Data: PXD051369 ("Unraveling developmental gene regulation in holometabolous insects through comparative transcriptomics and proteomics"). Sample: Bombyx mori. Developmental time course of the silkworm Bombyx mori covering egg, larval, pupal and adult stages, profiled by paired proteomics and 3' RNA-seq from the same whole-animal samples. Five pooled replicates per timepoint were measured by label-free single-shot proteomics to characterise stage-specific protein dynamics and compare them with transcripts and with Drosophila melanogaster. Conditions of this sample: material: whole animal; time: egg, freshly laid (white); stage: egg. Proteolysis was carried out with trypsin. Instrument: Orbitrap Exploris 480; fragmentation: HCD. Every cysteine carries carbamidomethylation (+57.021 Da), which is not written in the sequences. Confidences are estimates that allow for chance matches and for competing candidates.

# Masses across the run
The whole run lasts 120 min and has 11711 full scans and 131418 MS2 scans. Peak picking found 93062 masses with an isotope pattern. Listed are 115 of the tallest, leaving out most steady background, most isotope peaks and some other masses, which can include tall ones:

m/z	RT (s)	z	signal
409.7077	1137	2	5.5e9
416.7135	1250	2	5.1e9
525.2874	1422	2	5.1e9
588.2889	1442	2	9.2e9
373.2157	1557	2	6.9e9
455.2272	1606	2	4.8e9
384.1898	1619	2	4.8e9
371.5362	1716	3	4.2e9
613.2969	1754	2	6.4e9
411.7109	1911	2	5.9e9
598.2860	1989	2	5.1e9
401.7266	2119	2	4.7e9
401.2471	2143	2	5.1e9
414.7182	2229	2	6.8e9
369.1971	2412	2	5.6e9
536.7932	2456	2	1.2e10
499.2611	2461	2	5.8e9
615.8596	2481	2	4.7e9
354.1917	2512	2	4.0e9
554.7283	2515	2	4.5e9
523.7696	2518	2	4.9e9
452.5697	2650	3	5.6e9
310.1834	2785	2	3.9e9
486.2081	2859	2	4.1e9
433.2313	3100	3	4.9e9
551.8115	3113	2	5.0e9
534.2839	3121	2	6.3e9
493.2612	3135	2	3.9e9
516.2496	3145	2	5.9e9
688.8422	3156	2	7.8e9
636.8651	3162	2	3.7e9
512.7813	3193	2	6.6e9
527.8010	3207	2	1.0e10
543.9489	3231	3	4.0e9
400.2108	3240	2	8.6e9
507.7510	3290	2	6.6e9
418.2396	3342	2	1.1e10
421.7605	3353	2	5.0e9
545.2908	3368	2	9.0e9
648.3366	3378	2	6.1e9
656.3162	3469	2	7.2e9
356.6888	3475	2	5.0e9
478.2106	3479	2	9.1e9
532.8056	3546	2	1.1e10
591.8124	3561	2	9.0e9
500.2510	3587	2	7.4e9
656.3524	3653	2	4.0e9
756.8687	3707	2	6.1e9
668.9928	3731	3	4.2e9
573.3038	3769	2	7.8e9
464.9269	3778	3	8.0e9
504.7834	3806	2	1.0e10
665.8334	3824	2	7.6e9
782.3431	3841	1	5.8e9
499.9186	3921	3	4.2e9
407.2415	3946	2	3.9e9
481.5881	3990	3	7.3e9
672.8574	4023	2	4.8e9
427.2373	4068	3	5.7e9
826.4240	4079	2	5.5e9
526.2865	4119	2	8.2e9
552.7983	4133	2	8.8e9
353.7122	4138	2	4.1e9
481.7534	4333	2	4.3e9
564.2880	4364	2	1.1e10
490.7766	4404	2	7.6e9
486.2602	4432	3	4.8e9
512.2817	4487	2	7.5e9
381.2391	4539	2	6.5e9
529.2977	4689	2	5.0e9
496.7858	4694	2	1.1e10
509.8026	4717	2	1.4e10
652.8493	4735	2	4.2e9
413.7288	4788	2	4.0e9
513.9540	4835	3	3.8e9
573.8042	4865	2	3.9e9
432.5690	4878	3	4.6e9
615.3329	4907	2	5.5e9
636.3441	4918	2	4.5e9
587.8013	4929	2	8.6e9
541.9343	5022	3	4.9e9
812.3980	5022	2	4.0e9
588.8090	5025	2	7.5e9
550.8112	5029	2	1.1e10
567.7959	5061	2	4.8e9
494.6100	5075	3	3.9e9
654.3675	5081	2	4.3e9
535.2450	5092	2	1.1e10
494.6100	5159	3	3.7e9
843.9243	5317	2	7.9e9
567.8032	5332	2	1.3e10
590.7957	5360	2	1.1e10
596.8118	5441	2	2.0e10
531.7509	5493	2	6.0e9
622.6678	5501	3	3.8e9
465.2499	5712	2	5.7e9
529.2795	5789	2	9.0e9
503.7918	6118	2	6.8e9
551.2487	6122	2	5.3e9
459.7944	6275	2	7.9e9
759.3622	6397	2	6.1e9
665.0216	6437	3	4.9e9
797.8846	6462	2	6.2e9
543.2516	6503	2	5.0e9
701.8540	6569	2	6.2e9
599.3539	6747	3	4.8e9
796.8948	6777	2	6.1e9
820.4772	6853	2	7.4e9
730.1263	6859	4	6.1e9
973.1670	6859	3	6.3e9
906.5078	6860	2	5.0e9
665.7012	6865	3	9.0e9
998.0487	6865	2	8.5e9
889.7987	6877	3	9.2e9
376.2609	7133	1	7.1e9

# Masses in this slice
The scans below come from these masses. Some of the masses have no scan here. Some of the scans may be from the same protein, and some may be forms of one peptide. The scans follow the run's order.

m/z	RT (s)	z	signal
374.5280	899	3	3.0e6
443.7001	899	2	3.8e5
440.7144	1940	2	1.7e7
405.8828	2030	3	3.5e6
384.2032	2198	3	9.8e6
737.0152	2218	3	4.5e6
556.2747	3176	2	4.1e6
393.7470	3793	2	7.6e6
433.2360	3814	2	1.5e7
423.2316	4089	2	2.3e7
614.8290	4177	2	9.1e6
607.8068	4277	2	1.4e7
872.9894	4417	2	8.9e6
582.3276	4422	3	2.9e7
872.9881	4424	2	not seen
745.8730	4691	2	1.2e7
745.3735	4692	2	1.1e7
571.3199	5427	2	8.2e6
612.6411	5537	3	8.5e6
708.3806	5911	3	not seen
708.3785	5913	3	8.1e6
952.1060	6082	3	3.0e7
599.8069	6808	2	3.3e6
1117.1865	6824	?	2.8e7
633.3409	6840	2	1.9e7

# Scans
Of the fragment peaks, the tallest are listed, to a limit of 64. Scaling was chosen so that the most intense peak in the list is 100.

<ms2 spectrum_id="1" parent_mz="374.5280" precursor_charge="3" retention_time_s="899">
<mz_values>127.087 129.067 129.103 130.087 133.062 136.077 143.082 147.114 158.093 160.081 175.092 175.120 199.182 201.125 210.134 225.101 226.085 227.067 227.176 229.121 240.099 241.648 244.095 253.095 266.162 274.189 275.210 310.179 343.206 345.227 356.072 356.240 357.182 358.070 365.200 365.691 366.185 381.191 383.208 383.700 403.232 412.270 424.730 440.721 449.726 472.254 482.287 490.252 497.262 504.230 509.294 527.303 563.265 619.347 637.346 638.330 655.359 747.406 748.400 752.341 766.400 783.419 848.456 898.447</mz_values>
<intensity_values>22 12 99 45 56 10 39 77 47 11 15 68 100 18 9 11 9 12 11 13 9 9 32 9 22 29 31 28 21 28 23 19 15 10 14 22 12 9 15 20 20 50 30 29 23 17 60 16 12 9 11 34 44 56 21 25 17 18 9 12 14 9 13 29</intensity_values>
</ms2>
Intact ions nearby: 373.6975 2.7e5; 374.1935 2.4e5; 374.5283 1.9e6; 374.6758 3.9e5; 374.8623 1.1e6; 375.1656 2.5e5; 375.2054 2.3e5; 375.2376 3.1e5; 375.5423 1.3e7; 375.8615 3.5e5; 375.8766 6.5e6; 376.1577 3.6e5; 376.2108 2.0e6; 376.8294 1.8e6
Putative peptide: AAMTQHHAVR
Confidence: 99%
Other candidates: none
Peak identities: 143.082 = b2, 158.093 = y1-NH3, 175.120 = y1, 241.648 = y4++, 274.189 = y2, 310.179 = y5++, 345.227 = y3, 365.691 = y6-NH3++, 424.730 = y7++, 482.287 = y4, 490.252 = y8++, 619.347 = y5, 747.406 = y6, 848.456 = y7

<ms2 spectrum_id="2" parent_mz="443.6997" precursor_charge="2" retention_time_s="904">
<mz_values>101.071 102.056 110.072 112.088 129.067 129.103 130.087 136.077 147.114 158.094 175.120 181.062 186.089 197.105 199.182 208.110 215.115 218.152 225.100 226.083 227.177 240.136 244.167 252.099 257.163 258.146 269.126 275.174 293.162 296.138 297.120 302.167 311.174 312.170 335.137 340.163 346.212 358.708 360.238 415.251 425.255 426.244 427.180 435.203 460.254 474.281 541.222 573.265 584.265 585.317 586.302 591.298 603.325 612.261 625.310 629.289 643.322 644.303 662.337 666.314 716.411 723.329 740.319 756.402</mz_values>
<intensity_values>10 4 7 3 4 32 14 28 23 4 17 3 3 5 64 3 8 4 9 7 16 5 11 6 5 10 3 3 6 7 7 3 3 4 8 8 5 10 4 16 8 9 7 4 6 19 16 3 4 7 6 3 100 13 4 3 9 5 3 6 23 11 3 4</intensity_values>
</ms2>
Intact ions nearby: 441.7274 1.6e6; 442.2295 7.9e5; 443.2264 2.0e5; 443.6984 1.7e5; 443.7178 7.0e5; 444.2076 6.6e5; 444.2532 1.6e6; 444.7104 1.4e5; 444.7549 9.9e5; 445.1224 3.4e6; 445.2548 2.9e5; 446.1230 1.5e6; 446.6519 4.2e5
Putative peptide: YGSSSTER
Confidence: 90%
Other candidates: none
Peak identities: 102.056 = imm. E, 112.088 = imm. R-NH3, 136.077 = imm. Y, 158.094 = y1-NH3, 175.120 = y1, 666.314 = y6, 723.329 = y7

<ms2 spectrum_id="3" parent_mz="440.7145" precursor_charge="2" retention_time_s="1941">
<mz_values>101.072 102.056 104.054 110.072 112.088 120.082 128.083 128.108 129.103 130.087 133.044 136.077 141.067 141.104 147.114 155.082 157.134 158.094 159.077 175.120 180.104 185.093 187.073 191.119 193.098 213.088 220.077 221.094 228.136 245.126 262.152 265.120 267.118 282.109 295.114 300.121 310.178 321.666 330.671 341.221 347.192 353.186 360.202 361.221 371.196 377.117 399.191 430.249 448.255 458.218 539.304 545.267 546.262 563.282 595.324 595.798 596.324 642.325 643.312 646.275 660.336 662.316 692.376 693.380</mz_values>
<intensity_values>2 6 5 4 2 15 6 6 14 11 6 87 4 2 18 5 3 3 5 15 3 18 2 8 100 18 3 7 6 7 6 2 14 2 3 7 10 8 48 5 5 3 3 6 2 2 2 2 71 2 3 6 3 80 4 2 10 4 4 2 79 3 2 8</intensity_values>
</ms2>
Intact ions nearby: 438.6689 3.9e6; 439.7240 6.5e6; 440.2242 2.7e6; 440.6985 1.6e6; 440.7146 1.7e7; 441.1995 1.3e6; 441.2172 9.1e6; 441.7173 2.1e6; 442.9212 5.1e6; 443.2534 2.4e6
Putative peptide: GYPDSVSR
Confidence: 99%
Other candidates: none
Peak identities: 112.088 = imm. R-NH3, 136.077 = imm. Y, 158.094 = y1-NH3, 175.120 = y1, 185.093 = PD-CO internal, 193.098 = a2, 213.088 = PD internal, 221.094 = b2, 245.126 = y2-NH3, 262.152 = y2, 282.109 = PDS-H2O internal, 300.121 = PDS internal, 321.666 = y6-H2O++, 330.671 = y6++, 361.221 = y3, 399.191 = PDSV internal, 448.255 = y4, 545.267 = y5-H2O, 563.282 = y5, 642.325 = y6-H2O, 643.312 = y6-NH3, 660.336 = y6

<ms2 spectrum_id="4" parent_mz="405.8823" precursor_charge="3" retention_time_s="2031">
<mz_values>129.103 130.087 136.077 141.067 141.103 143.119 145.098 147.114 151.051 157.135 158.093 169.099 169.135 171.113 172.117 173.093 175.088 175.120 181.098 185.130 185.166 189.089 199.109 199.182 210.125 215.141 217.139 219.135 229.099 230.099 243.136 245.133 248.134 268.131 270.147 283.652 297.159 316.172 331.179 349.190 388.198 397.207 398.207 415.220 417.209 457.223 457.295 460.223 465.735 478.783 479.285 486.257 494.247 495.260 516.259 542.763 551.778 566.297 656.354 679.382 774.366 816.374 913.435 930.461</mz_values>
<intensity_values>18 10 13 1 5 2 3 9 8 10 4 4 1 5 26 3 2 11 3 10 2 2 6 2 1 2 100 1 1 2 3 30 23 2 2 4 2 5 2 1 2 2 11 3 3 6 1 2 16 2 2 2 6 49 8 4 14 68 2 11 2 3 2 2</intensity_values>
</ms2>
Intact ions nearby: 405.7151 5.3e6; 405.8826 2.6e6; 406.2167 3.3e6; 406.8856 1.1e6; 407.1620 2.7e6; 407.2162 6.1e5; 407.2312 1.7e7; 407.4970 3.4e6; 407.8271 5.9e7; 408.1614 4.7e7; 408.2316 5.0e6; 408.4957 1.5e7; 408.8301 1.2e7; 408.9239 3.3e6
Putative peptide: IATPCEVNRR
Confidence: 99%
Other candidates: none
Peak identities: 157.135 = a2, 158.093 = y1-NH3, 175.120 = y1, 185.130 = b2, 417.209 = y6++, 457.223 = y7-NH3++, 465.735 = y7++, 516.259 = y8++, 551.778 = y9++, 656.354 = y5-NH3, 913.435 = y7-NH3, 930.461 = y7

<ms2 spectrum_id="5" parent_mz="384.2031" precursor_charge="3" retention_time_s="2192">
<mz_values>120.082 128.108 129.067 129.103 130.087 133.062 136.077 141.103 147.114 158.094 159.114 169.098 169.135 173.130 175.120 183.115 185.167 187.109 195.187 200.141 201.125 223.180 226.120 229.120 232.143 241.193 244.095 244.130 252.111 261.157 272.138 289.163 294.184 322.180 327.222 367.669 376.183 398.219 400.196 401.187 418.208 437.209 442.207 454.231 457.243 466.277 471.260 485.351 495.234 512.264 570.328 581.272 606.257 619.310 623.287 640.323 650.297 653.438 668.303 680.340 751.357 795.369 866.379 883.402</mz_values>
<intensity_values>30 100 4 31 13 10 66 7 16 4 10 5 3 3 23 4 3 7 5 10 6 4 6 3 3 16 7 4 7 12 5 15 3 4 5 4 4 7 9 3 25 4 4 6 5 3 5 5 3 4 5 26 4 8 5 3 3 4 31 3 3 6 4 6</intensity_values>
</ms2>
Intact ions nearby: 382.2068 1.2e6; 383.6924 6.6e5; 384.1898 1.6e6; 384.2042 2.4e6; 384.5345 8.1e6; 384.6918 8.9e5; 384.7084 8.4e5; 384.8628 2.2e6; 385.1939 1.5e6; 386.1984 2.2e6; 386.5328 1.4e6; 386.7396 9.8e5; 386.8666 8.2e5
Putative peptide: NIKDVYENR
Confidence: 98%
Other candidates: none
Peak identities: 136.077 = imm. Y, 158.094 = y1-NH3, 175.120 = y1, 200.141 = a2, 272.138 = y2-NH3, 289.163 = y2, 400.196 = y3-H2O, 418.208 = y3, 454.231 = b4-NH3, 471.260 = b4, 570.328 = b5, 581.272 = y4, 680.340 = y5, 795.369 = y6

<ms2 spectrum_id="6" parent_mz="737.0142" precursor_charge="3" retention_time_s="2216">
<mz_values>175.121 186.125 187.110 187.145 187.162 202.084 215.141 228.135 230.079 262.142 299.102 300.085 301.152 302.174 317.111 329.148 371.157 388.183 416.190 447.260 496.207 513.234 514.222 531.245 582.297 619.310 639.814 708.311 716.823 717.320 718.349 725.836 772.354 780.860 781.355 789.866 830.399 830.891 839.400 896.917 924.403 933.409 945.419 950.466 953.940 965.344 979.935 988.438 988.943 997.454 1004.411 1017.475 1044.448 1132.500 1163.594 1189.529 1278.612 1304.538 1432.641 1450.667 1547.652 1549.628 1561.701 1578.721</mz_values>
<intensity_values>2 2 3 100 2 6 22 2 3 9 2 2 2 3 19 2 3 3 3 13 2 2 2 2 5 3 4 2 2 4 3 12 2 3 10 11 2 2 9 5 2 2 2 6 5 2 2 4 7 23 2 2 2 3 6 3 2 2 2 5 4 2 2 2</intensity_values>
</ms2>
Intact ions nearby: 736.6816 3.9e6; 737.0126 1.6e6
Putative peptide: unassigned

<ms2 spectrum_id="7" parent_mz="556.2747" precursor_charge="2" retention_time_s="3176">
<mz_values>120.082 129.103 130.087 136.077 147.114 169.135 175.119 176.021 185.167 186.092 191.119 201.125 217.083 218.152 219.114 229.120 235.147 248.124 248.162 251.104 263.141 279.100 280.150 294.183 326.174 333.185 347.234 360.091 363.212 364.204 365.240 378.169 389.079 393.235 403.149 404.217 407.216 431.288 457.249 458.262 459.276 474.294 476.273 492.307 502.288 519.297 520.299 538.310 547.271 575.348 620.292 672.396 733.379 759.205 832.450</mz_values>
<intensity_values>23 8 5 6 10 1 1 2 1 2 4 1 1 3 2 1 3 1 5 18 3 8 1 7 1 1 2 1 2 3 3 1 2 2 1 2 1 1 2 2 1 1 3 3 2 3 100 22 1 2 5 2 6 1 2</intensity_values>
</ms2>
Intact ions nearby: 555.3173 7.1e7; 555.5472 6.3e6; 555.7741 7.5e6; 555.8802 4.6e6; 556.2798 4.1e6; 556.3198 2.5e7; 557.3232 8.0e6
Putative peptide: DYVISEADAK picked at isotope +1
Confidence: 99%
Other candidates: none
Peak identities: 129.103 = y1-H2O, 130.087 = y1-NH3, 136.077 = imm. Y, 147.114 = y1, 201.125 = y2-NH3, 218.152 = y2, 251.104 = a2, 279.100 = b2, 378.169 = b3, 403.149 = SEAD internal, 404.217 = y4, 620.292 = y6, 733.379 = y7, 832.450 = y8

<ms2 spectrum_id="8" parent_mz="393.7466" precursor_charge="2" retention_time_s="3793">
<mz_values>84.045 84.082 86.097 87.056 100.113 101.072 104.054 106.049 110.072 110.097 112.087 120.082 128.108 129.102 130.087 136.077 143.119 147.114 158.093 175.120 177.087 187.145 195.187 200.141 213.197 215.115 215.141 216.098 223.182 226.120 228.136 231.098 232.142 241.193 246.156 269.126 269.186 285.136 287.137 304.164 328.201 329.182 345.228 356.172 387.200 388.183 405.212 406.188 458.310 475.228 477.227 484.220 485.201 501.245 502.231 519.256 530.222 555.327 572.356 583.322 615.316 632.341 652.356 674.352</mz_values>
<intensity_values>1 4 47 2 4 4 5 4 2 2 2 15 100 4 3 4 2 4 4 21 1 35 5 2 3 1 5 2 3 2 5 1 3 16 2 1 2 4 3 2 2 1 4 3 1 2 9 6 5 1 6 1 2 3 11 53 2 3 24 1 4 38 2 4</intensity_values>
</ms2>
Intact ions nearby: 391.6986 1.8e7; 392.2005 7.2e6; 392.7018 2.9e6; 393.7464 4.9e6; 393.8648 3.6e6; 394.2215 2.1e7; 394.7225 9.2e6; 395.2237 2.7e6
Putative peptide: TLNLIGR
Confidence: 99%
Other candidates: none
Peak identities: 86.097 = imm. L/I, 87.056 = imm. N, 112.087 = imm. R-NH3, 158.093 = y1-NH3, 175.120 = y1, 187.145 = a2, 215.115 = y2-NH3, 215.141 = b2, 232.142 = y2, 328.201 = y3-NH3, 329.182 = b3, 345.228 = y3, 458.310 = y4, 555.327 = y5-NH3, 572.356 = y5

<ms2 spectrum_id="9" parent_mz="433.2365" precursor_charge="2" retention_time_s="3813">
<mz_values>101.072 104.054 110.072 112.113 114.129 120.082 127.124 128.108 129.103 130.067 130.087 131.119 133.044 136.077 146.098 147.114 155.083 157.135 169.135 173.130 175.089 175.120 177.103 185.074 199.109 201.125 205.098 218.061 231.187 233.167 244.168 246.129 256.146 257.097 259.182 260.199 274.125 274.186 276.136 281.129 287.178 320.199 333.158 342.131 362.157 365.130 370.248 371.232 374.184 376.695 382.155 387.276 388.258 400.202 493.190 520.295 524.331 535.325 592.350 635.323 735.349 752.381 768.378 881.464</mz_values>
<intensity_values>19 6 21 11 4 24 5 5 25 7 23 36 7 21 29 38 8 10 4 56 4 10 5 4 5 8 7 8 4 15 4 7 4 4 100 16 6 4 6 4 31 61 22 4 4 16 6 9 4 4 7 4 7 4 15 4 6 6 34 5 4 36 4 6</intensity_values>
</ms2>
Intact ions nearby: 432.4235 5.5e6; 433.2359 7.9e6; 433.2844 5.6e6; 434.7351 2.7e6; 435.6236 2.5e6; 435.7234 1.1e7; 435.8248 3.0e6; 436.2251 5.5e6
Putative peptide: LCGFQIK
Confidence: 99%
Other candidates: none
Peak identities: 101.072 = imm. Q, 120.082 = imm. F, 129.103 = y1-H2O, 130.087 = y1-NH3, 133.044 = imm. C(cam), 147.114 = y1, 246.129 = a2, 260.199 = y2, 274.125 = b2, 333.158 = GFQ internal, 365.130 = CGF internal, 370.248 = y3-H2O, 371.232 = y3-NH3, 376.695 = y6++, 388.258 = y3, 493.190 = CGFQ internal, 535.325 = y4, 592.350 = y5, 735.349 = y6-NH3, 752.381 = y6

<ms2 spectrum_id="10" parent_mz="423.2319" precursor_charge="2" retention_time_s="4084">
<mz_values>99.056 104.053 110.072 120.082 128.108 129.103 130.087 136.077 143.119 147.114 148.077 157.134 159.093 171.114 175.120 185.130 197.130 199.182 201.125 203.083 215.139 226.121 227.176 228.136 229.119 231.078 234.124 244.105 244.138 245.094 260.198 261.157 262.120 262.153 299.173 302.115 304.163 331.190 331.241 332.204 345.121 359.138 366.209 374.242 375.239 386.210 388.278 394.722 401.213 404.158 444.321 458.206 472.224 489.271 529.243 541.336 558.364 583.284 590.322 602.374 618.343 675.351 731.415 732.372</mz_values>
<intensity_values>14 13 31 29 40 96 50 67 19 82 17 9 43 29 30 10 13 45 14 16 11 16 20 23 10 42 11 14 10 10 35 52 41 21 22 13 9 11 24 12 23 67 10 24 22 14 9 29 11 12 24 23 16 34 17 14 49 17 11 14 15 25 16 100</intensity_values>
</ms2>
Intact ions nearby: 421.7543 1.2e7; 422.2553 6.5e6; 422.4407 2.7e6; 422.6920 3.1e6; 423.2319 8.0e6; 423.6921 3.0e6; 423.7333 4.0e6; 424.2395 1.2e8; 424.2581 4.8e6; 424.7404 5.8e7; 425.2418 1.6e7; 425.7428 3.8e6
Putative peptide: IGWDLNK
Confidence: 99%
Other candidates: none
Peak identities: 129.103 = y1-H2O, 130.087 = y1-NH3, 143.119 = a2, 147.114 = y1, 159.093 = imm. W, 171.114 = b2, 261.157 = y2, 359.138 = GWD internal, 374.242 = y3, 472.224 = b4, 489.271 = y4, 529.243 = WDLN internal, 675.351 = y5, 732.372 = y6

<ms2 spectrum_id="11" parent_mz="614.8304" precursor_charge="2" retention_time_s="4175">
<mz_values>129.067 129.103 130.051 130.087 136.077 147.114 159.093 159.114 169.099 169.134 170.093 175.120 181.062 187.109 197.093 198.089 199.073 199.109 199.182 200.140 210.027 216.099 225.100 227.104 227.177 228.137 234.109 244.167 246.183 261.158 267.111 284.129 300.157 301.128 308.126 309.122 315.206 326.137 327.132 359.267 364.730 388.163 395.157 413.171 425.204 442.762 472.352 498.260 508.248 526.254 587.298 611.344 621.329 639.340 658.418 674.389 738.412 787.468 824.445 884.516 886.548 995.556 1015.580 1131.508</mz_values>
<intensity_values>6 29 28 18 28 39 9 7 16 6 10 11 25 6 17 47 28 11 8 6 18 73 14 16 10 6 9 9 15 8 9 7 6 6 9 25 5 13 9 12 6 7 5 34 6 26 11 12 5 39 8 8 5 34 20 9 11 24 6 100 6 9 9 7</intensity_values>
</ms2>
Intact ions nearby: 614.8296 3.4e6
Putative peptide: [Acetyl]-SSQPEGEIIVK
Confidence: 99%
Other candidates: none
Peak identities: 129.103 = y1-H2O, 130.051 = b1, 130.087 = y1-NH3, 147.114 = y1, 199.073 = b2-H2O, 246.183 = y2, 284.129 = PEG internal, 300.157 = GEI internal, 327.132 = b3-H2O, 359.267 = y3, 413.171 = PEGE internal, 442.762 = y8++, 472.352 = y4, 526.254 = PEGEI internal, 639.340 = PEGEII internal, 658.418 = y6, 787.468 = y7, 884.516 = y8, 995.556 = y9-NH3

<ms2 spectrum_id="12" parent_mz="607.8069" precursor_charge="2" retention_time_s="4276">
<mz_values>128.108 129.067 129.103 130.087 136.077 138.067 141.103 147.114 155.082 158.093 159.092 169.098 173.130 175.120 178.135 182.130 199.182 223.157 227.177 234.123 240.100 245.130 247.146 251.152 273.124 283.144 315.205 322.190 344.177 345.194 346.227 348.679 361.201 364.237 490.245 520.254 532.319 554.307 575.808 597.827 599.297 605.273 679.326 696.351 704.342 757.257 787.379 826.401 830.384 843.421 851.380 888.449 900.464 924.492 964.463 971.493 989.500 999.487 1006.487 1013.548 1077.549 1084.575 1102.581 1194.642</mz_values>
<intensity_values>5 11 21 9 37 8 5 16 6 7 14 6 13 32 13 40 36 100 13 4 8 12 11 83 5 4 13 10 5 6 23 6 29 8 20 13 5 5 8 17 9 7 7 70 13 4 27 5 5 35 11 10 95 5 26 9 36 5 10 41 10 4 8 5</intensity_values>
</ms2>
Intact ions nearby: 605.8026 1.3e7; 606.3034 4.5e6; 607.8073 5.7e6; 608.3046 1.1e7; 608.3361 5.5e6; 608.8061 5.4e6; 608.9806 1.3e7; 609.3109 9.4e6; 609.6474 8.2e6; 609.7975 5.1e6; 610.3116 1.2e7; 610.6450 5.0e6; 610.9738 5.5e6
Putative peptide: HLLM[Oxidation]VDEWR
Confidence: 99%
Other candidates: none
Peak identities: 158.093 = y1-NH3, 159.092 = imm. W, 175.120 = y1, 223.157 = a2, 251.152 = b2, 344.177 = y2-NH3, 346.227 = b3-H2O, 361.201 = y2, 364.237 = b3, 490.245 = y3, 575.808 = precursor-CH4SO++, 599.297 = precursor-NH3++, 605.273 = y4, 704.342 = y5, 787.379 = y6-CH4SO, 851.380 = y6, 900.464 = y7-CH4SO, 964.463 = y7, 1013.548 = y8-CH4SO, 1077.549 = y8

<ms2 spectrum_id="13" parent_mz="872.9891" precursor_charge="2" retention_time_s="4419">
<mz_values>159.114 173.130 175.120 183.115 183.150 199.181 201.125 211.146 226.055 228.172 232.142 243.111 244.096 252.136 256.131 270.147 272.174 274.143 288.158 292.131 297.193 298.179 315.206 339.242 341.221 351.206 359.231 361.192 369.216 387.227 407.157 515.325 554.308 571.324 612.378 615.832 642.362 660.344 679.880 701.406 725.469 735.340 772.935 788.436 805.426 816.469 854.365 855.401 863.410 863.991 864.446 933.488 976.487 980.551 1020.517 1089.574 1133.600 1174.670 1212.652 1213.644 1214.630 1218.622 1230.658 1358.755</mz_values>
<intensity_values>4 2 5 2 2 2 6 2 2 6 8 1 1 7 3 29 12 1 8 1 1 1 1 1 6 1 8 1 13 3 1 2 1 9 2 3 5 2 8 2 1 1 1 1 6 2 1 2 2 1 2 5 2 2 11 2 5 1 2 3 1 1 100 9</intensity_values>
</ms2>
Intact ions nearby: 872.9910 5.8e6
Putative peptide: ISSVKPLSQYAPIEGR
Confidence: 99%
Other candidates: none
Peak identities: 173.130 = a2, 175.120 = y1, 183.115 = b2-H2O, 183.150 = PL-CO internal, 201.125 = b2, 211.146 = PL internal, 228.172 = VK internal, 232.142 = y2, 256.131 = SSV-H2O internal, 270.147 = b3-H2O, 274.143 = SSV internal, 288.158 = b3, 292.131 = QY internal, 297.193 = SVK-H2O internal, 298.179 = PLS internal, 315.206 = SVK internal, 339.242 = KPL internal, 359.231 = a4, 369.216 = b4-H2O, 387.227 = b4, 515.325 = b5, 571.324 = y5, 612.378 = b6, 615.832 = y11++, 642.362 = y6, 660.344 = PLSQYA internal, 679.880 = y12++, 772.935 = y14++, 805.426 = y7, 863.991 = precursor-H2O++, 933.488 = y8, 1020.517 = y9, 1133.600 = y10, 1212.652 = y11-H2O, 1230.658 = y11, 1358.755 = y12

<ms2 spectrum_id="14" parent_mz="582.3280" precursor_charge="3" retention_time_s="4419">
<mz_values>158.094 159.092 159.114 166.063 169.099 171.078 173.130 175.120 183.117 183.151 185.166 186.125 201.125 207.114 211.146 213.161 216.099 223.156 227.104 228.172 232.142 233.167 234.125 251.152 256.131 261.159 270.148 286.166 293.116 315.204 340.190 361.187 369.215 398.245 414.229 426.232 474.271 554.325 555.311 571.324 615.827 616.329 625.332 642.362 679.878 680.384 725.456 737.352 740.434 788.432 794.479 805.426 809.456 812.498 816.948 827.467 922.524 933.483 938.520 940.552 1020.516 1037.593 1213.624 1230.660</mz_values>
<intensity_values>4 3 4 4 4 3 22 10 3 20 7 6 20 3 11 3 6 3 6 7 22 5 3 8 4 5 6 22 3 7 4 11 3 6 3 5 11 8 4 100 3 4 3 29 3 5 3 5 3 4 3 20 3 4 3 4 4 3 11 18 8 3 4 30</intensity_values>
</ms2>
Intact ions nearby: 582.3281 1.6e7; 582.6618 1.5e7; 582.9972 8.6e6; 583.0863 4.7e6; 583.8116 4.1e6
Same neutral mass as scan 13, at another charge and at about the same time. Recurring here: that scan's y5, y6, y7, y8, y9, y11, y11++ and y12++.
Putative peptide: ISSVKPLSQYAPIEGR
Confidence: 99%
Other candidates: none
Peak identities: 158.094 = y1-NH3, 169.099 = AP internal, 173.130 = a2, 175.120 = y1, 183.117 = b2-H2O, 183.151 = PL-CO internal, 201.125 = b2, 211.146 = PL internal, 216.099 = SQ internal, 228.172 = VK internal, 232.142 = y2, 270.148 = b3-H2O, 286.166 = y5++, 315.204 = SVK internal, 340.190 = PIE internal, 361.187 = y3, 369.215 = b4-H2O, 474.271 = y4, 571.324 = y5, 615.827 = y11++, 616.329 = y11++ isotope, 625.332 = y6-NH3, 642.362 = y6, 679.878 = y12++, 725.456 = b7, 794.479 = b8-H2O, 805.426 = y7, 812.498 = b8, 933.483 = y8, 940.552 = b9, 1020.516 = y9, 1213.624 = y11-NH3, 1230.660 = y11

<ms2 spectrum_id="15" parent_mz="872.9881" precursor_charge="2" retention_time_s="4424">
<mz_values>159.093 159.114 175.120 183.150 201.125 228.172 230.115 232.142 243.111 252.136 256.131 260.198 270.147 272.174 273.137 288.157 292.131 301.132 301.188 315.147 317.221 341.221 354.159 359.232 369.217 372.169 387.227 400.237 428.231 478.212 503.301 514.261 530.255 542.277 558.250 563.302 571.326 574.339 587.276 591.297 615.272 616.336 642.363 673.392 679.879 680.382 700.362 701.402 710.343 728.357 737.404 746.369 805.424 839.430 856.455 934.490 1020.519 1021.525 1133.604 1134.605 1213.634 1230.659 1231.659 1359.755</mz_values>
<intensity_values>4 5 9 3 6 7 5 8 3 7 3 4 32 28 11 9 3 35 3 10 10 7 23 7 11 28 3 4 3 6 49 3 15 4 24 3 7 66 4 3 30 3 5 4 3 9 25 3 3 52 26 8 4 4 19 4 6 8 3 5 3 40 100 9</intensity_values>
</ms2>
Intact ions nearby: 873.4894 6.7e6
Same neutral mass as scan 14, at another charge and at about the same time. Recurring here: scan 14's y1, y2, y5, y6, y7, y9, y11 and y12++.
Putative peptide: ISSVKPLSQYAPIEGR
Confidence: 99%
Other candidates: none
Peak identities: 175.120 = y1, 201.125 = b2, 232.142 = y2, 270.147 = b3-H2O, 288.157 = b3, 359.232 = a4, 369.217 = b4-H2O, 387.227 = b4, 571.326 = y5, 642.363 = y6, 679.879 = y12++, 805.424 = y7, 1020.519 = y9, 1133.604 = y10, 1213.634 = y11-NH3, 1230.659 = y11

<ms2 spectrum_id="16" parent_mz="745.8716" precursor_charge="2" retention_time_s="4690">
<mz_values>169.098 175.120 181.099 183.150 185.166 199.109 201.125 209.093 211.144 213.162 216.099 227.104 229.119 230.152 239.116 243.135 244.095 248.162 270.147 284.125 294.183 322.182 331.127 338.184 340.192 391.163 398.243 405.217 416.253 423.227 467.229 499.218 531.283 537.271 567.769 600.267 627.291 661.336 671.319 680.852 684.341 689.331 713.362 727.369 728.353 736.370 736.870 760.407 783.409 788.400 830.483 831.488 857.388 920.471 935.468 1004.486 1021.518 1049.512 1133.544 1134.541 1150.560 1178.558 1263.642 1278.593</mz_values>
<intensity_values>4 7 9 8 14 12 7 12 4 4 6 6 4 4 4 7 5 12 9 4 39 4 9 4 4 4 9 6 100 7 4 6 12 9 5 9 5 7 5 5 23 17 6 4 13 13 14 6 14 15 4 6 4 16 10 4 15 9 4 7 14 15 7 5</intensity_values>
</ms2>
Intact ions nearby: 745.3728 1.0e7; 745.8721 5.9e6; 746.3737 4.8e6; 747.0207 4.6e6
Putative peptide: EPIETHVFNEFK picked at isotope +1
Confidence: 90%
Other candidates: none
Peak identities: 183.150 = PI-CO internal, 199.109 = a2, 209.093 = b2-H2O, 211.144 = PI internal, 216.099 = NE-CO internal, 227.104 = b2, 239.116 = TH internal, 243.135 = IE internal, 244.095 = NE internal, 294.183 = y2, 322.182 = b3-H2O, 338.184 = THV internal, 340.192 = b3, 391.163 = FNE internal, 405.217 = y3-H2O, 423.227 = y3, 467.229 = ETHV internal, 537.271 = y4, 680.852 = y11++, 684.341 = y5, 689.331 = b6-H2O, 736.370 = precursor-H2O++, 736.870 = precursor-H2O++ isotope, 783.409 = y6, 788.400 = b7-H2O, 920.471 = y7, 935.468 = b8-H2O, 1004.486 = y8-NH3, 1021.518 = y8, 1049.512 = b9-H2O, 1133.544 = y9-NH3, 1134.541 = y9-NH3 isotope, 1150.560 = y9, 1178.558 = b10-H2O, 1263.642 = y10

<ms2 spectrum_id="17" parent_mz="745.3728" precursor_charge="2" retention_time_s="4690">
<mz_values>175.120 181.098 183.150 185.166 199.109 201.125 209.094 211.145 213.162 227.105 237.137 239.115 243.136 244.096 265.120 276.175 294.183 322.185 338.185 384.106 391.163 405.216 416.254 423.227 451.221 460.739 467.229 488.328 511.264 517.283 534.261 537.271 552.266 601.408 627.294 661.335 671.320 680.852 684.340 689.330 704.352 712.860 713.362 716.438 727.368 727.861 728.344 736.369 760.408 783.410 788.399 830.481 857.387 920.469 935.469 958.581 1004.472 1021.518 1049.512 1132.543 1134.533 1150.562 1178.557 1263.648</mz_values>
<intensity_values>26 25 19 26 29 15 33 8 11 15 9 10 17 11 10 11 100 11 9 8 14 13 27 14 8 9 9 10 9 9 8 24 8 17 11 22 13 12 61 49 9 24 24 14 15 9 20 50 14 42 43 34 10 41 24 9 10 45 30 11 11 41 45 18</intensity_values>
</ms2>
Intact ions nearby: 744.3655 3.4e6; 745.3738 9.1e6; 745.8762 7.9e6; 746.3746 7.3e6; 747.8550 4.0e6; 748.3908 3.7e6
Putative peptide: EPIETHVFNEFK
Confidence: 99%
Other candidates: none
Peak identities: 183.150 = PI-CO internal, 199.109 = a2, 209.094 = b2-H2O, 211.145 = PI internal, 227.105 = b2, 237.137 = HV internal, 239.115 = TH internal, 243.136 = IE internal, 244.096 = NE internal, 276.175 = y2-H2O, 294.183 = y2, 338.185 = THV internal, 391.163 = FNE internal, 405.216 = y3-H2O, 423.227 = y3, 451.221 = b4-H2O, 460.739 = y7++, 467.229 = ETHV internal, 511.264 = y8++, 534.261 = b9++, 537.271 = y4, 552.266 = b5-H2O, 680.852 = y11++, 684.340 = y5, 689.330 = b6-H2O, 736.369 = precursor-H2O++, 783.410 = y6, 788.399 = b7-H2O, 920.469 = y7, 935.469 = b8-H2O, 1021.518 = y8, 1049.512 = b9-H2O, 1132.543 = y9-H2O, 1150.562 = y9, 1178.557 = b10-H2O, 1263.648 = y10

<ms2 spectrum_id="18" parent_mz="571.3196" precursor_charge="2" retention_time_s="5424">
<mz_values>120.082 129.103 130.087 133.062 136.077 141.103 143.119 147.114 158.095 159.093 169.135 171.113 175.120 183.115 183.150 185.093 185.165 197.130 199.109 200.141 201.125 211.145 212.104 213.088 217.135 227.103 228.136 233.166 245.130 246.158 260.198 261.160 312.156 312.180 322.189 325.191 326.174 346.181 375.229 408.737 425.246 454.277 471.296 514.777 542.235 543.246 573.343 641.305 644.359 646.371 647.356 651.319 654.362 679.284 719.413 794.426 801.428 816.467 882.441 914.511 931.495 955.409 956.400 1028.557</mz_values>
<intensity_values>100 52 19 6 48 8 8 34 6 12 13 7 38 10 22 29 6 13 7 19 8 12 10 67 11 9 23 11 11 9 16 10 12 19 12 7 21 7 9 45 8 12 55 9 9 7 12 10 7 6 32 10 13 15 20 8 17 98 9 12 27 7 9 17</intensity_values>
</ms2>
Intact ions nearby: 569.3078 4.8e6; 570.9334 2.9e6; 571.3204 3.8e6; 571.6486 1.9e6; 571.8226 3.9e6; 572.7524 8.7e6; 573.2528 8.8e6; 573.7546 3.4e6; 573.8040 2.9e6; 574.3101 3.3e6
Putative peptide: LPDPFTPNLK
Confidence: 99%
Other candidates: none
Peak identities: 120.082 = imm. F, 129.103 = y1-H2O, 130.087 = y1-NH3, 147.114 = y1, 171.113 = TP-CO internal, 183.150 = a2, 185.093 = PD-CO internal, 199.109 = TP internal, 200.141 = NL-CO internal, 211.145 = b2, 212.104 = PN internal, 213.088 = PD internal, 217.135 = PF-CO internal, 228.136 = NL internal, 245.130 = PF internal, 260.198 = y2, 325.191 = PNL internal, 326.174 = b3, 346.181 = PFT internal, 408.737 = y7++, 471.296 = y4, 514.777 = y9++, 719.413 = y6, 816.467 = y7, 882.441 = b8, 931.495 = y8, 1028.557 = y9

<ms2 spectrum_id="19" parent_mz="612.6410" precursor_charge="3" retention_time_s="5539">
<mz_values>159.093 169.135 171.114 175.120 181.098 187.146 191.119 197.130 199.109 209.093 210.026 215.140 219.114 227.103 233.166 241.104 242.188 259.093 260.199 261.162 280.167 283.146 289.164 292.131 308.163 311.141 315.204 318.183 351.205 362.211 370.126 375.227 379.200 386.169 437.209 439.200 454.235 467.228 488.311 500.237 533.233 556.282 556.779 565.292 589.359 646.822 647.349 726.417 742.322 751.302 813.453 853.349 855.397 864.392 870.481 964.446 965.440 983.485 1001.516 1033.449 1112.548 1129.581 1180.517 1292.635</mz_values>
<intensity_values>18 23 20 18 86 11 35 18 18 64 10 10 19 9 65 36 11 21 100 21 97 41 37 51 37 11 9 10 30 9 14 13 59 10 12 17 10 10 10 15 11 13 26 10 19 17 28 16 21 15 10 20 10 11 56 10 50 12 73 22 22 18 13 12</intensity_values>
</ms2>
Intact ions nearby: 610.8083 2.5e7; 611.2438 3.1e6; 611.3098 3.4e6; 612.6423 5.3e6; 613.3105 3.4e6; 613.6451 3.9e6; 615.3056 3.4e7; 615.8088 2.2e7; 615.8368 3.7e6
Putative peptide: EPVAFYQMGSHTLDLK
Confidence: 99%
Other candidates: none
Peak identities: 199.109 = a2, 209.093 = b2-H2O, 227.103 = b2, 242.188 = y2-H2O, 260.199 = y2, 308.163 = b3-H2O, 318.183 = VAF internal, 375.227 = y3, 379.200 = b4-H2O, 439.200 = FYQ internal, 467.228 = HTLD internal, 488.311 = y4, 556.282 = y10-H2O++, 556.779 = y10-NH3++, 565.292 = y10++, 589.359 = y5, 646.822 = y11++, 726.417 = y6, 813.453 = y7, 870.481 = y8, 1001.516 = y9, 1112.548 = y10-NH3, 1129.581 = y10, 1292.635 = y11

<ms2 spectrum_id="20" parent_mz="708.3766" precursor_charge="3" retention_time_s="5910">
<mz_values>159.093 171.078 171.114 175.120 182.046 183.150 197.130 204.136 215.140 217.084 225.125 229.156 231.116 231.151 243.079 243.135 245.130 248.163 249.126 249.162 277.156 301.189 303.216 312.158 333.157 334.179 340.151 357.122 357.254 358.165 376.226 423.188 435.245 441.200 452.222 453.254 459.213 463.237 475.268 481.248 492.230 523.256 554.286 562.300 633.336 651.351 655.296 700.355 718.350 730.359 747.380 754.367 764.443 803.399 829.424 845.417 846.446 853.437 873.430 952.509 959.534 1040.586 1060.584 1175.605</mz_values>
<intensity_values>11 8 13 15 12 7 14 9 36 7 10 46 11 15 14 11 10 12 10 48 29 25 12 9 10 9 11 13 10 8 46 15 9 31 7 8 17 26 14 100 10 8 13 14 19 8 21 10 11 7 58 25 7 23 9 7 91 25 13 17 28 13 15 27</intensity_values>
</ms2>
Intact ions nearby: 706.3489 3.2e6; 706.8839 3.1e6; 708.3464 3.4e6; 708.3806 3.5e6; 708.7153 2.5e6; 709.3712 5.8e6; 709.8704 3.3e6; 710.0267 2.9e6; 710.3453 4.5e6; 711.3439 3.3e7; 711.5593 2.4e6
Putative peptide: IYIKPPEQAMVVVYDETK
Confidence: 99%
Other candidates: none
Peak identities: 248.163 = y2, 249.162 = a2, 277.156 = b2, 492.230 = y4, 655.296 = y5, 754.367 = y6, 803.399 = y14++, 853.437 = y7, 952.509 = y8, 1040.586 = b9

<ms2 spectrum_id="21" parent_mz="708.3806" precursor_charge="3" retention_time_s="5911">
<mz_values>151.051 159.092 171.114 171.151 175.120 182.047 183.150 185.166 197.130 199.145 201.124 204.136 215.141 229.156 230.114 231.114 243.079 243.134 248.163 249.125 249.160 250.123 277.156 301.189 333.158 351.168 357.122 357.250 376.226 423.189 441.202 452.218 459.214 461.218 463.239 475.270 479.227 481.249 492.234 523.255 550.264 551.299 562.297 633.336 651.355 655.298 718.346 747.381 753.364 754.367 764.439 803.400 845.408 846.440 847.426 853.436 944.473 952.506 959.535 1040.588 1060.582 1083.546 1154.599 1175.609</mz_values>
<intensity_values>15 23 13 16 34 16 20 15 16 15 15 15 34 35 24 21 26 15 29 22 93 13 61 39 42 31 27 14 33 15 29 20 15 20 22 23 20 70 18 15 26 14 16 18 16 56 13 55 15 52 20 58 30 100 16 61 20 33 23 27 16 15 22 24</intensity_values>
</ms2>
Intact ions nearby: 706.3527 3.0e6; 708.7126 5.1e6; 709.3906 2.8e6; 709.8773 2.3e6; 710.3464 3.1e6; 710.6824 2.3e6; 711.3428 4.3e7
Same precursor as scan 20 and at about the same time. The peaks in common include scan 20's b9, y2, y4, y5, y6, y7, y8 and y14++.
Putative peptide: IYIKPPEQAMVVVYDETK
Confidence: 99%
Other candidates: none
Peak identities: 248.163 = y2, 249.160 = a2, 277.156 = b2, 452.218 = PPEQ internal, 492.234 = y4, 523.255 = PPEQA internal, 655.298 = y5, 754.367 = y6, 803.400 = y14++, 853.436 = y7, 952.506 = y8, 1040.588 = b9, 1083.546 = y9

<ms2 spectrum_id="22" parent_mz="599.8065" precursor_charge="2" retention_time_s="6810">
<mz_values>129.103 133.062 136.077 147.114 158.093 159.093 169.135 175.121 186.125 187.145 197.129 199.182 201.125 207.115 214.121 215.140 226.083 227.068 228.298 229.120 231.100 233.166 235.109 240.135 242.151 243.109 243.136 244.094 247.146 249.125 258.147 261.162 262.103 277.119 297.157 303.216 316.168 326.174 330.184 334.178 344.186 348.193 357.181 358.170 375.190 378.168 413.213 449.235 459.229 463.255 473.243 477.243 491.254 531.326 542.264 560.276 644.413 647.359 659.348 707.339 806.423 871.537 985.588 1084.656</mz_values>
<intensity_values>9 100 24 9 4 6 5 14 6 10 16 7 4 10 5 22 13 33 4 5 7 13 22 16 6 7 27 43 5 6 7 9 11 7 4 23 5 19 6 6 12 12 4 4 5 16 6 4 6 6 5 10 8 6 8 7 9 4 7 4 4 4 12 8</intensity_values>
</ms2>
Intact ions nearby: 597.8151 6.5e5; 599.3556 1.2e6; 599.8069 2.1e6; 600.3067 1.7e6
Putative peptide: LTEFVSFLEN
Confidence: 99%
Other candidates: none
Peak identities: 133.062 = y1, 187.145 = a2, 197.129 = b2-H2O, 215.140 = b2, 244.094 = y2-H2O, 262.103 = y2, 316.168 = FVS-H2O internal, 326.174 = b3-H2O, 330.184 = SFL-H2O internal, 334.178 = FVS internal, 344.186 = b3, 348.193 = SFL internal, 357.181 = y3-H2O, 375.190 = y3, 378.168 = TEF internal, 463.255 = a4, 473.243 = b4-H2O, 491.254 = b4, 659.348 = b6-H2O, 806.423 = b7-H2O
Probable co-eluting peptide: GSIIQNVVNNLIIDKR (3+), giving 175.121 = y1, 258.147 = b3, 303.216 = y2, 531.326 = y4, 644.413 = y5, 871.537 = y7, 985.588 = y8, 1084.656 = y9

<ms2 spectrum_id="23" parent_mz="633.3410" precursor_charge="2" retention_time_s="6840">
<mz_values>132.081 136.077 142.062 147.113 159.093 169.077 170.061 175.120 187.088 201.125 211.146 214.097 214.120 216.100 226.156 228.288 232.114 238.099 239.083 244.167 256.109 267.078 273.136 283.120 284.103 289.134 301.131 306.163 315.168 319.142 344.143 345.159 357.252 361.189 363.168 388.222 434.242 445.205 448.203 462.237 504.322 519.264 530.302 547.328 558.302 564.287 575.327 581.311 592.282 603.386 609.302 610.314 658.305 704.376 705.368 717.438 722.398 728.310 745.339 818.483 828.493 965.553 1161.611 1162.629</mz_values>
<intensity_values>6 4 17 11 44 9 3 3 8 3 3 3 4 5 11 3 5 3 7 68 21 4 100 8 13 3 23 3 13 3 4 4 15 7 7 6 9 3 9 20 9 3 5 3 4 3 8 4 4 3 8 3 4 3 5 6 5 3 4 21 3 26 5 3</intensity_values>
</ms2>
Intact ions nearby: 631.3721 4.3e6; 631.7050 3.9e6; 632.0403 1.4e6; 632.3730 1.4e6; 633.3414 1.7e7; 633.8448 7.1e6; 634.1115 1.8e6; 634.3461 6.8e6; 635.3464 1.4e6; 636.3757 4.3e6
Putative peptide: NWFTNVFLPK
Confidence: 98%
Other candidates: none
Peak identities: 147.113 = y1, 159.093 = imm. W, 211.146 = LP internal, 214.120 = NV internal, 216.100 = TN internal, 226.156 = y2-H2O, 244.167 = y2, 273.136 = a2, 283.120 = b2-H2O, 284.103 = b2-NH3, 301.131 = b2, 315.168 = TNV internal, 345.159 = FTN-H2O internal, 357.252 = y3, 361.189 = NVF internal, 363.168 = FTN internal, 448.203 = b3, 462.237 = FTNV internal, 504.322 = y4, 603.386 = y5, 717.438 = y6, 745.339 = b6-NH3, 818.483 = y7, 965.553 = y8

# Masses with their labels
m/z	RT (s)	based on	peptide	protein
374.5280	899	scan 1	AAMTQHHAVR	Uncharacterized protein (A0A8R1WJ16)
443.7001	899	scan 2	YGSSSTER	Uncharacterized protein (A0A8R1WJ16)
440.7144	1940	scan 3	GYPDSVSR	Uncharacterized protein (A0A8R1WJ16)
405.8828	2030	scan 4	IATPCEVNRR	Uncharacterized protein (A0A8R1WJ16)
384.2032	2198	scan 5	NIKDVYENR	Uncharacterized protein (A0A8R1WJ16)
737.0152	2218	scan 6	unlabelled	-
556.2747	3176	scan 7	DYVISEADAK picked at isotope +1	Uncharacterized protein (A0A8R1WJ16)
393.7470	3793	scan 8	TLNLIGR	COP9 signalosome complex subunit 8 (A0A8R2HS66)
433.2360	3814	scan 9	LCGFQIK	Uncharacterized protein (A0A8R1WJ16)
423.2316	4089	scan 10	IGWDLNK	Uncharacterized protein (A0A8R1WJ16)
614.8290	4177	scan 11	[Acetyl]-SSQPEGEIIVK	Uncharacterized protein (A0A8R1WJ16)
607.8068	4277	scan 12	HLLM[Oxidation]VDEWR	Uncharacterized protein (A0A8R1WJ16)
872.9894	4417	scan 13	ISSVKPLSQYAPIEGR	Uncharacterized protein (A0A8R1WJ16)
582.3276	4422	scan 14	ISSVKPLSQYAPIEGR	Uncharacterized protein (A0A8R1WJ16)
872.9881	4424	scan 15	ISSVKPLSQYAPIEGR	Uncharacterized protein (A0A8R1WJ16)
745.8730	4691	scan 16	EPIETHVFNEFK picked at isotope +1	Uncharacterized protein (A0A8R1WJ16)
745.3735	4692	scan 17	EPIETHVFNEFK	Uncharacterized protein (A0A8R1WJ16)
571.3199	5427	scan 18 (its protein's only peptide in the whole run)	LPDPFTPNLK	CCR4-NOT transcription complex subunit 1 (A0A8R2C9T8) (rests on one peptide)
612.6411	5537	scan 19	EPVAFYQMGSHTLDLK	Uncharacterized protein (A0A8R1WJ16)
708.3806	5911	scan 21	IYIKPPEQAMVVVYDETK	Uncharacterized protein (A0A8R1WJ16)
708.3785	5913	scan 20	IYIKPPEQAMVVVYDETK	Uncharacterized protein (A0A8R1WJ16)
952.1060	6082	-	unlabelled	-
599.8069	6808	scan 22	LTEFVSFLEN	COP9 signalosome complex subunit 8 (A0A8R2HS66)
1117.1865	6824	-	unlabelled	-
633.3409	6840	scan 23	NWFTNVFLPK	Uncharacterized protein (A0A8R1WJ16)

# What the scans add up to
- Scans 1, 2, 3, 4, 5, 7, 9, 10, 11, 12, 13, 14, 15, 16, 17, 19, 20, 21 and 23: 15 peptides of Uncharacterized protein (A0A8R1WJ16). These scans cover residues 2-12, 15-40, 46-63, 187-196, 276-308, 329-337, 412-423, 452-483 and 488-497 of its 570 residues.
- Scans 8 and 22: 2 peptides of COP9 signalosome complex subunit 8 (101744476, A0A8R2HS66). These scans cover residues 109-115 and 176-185 of its 185 residues.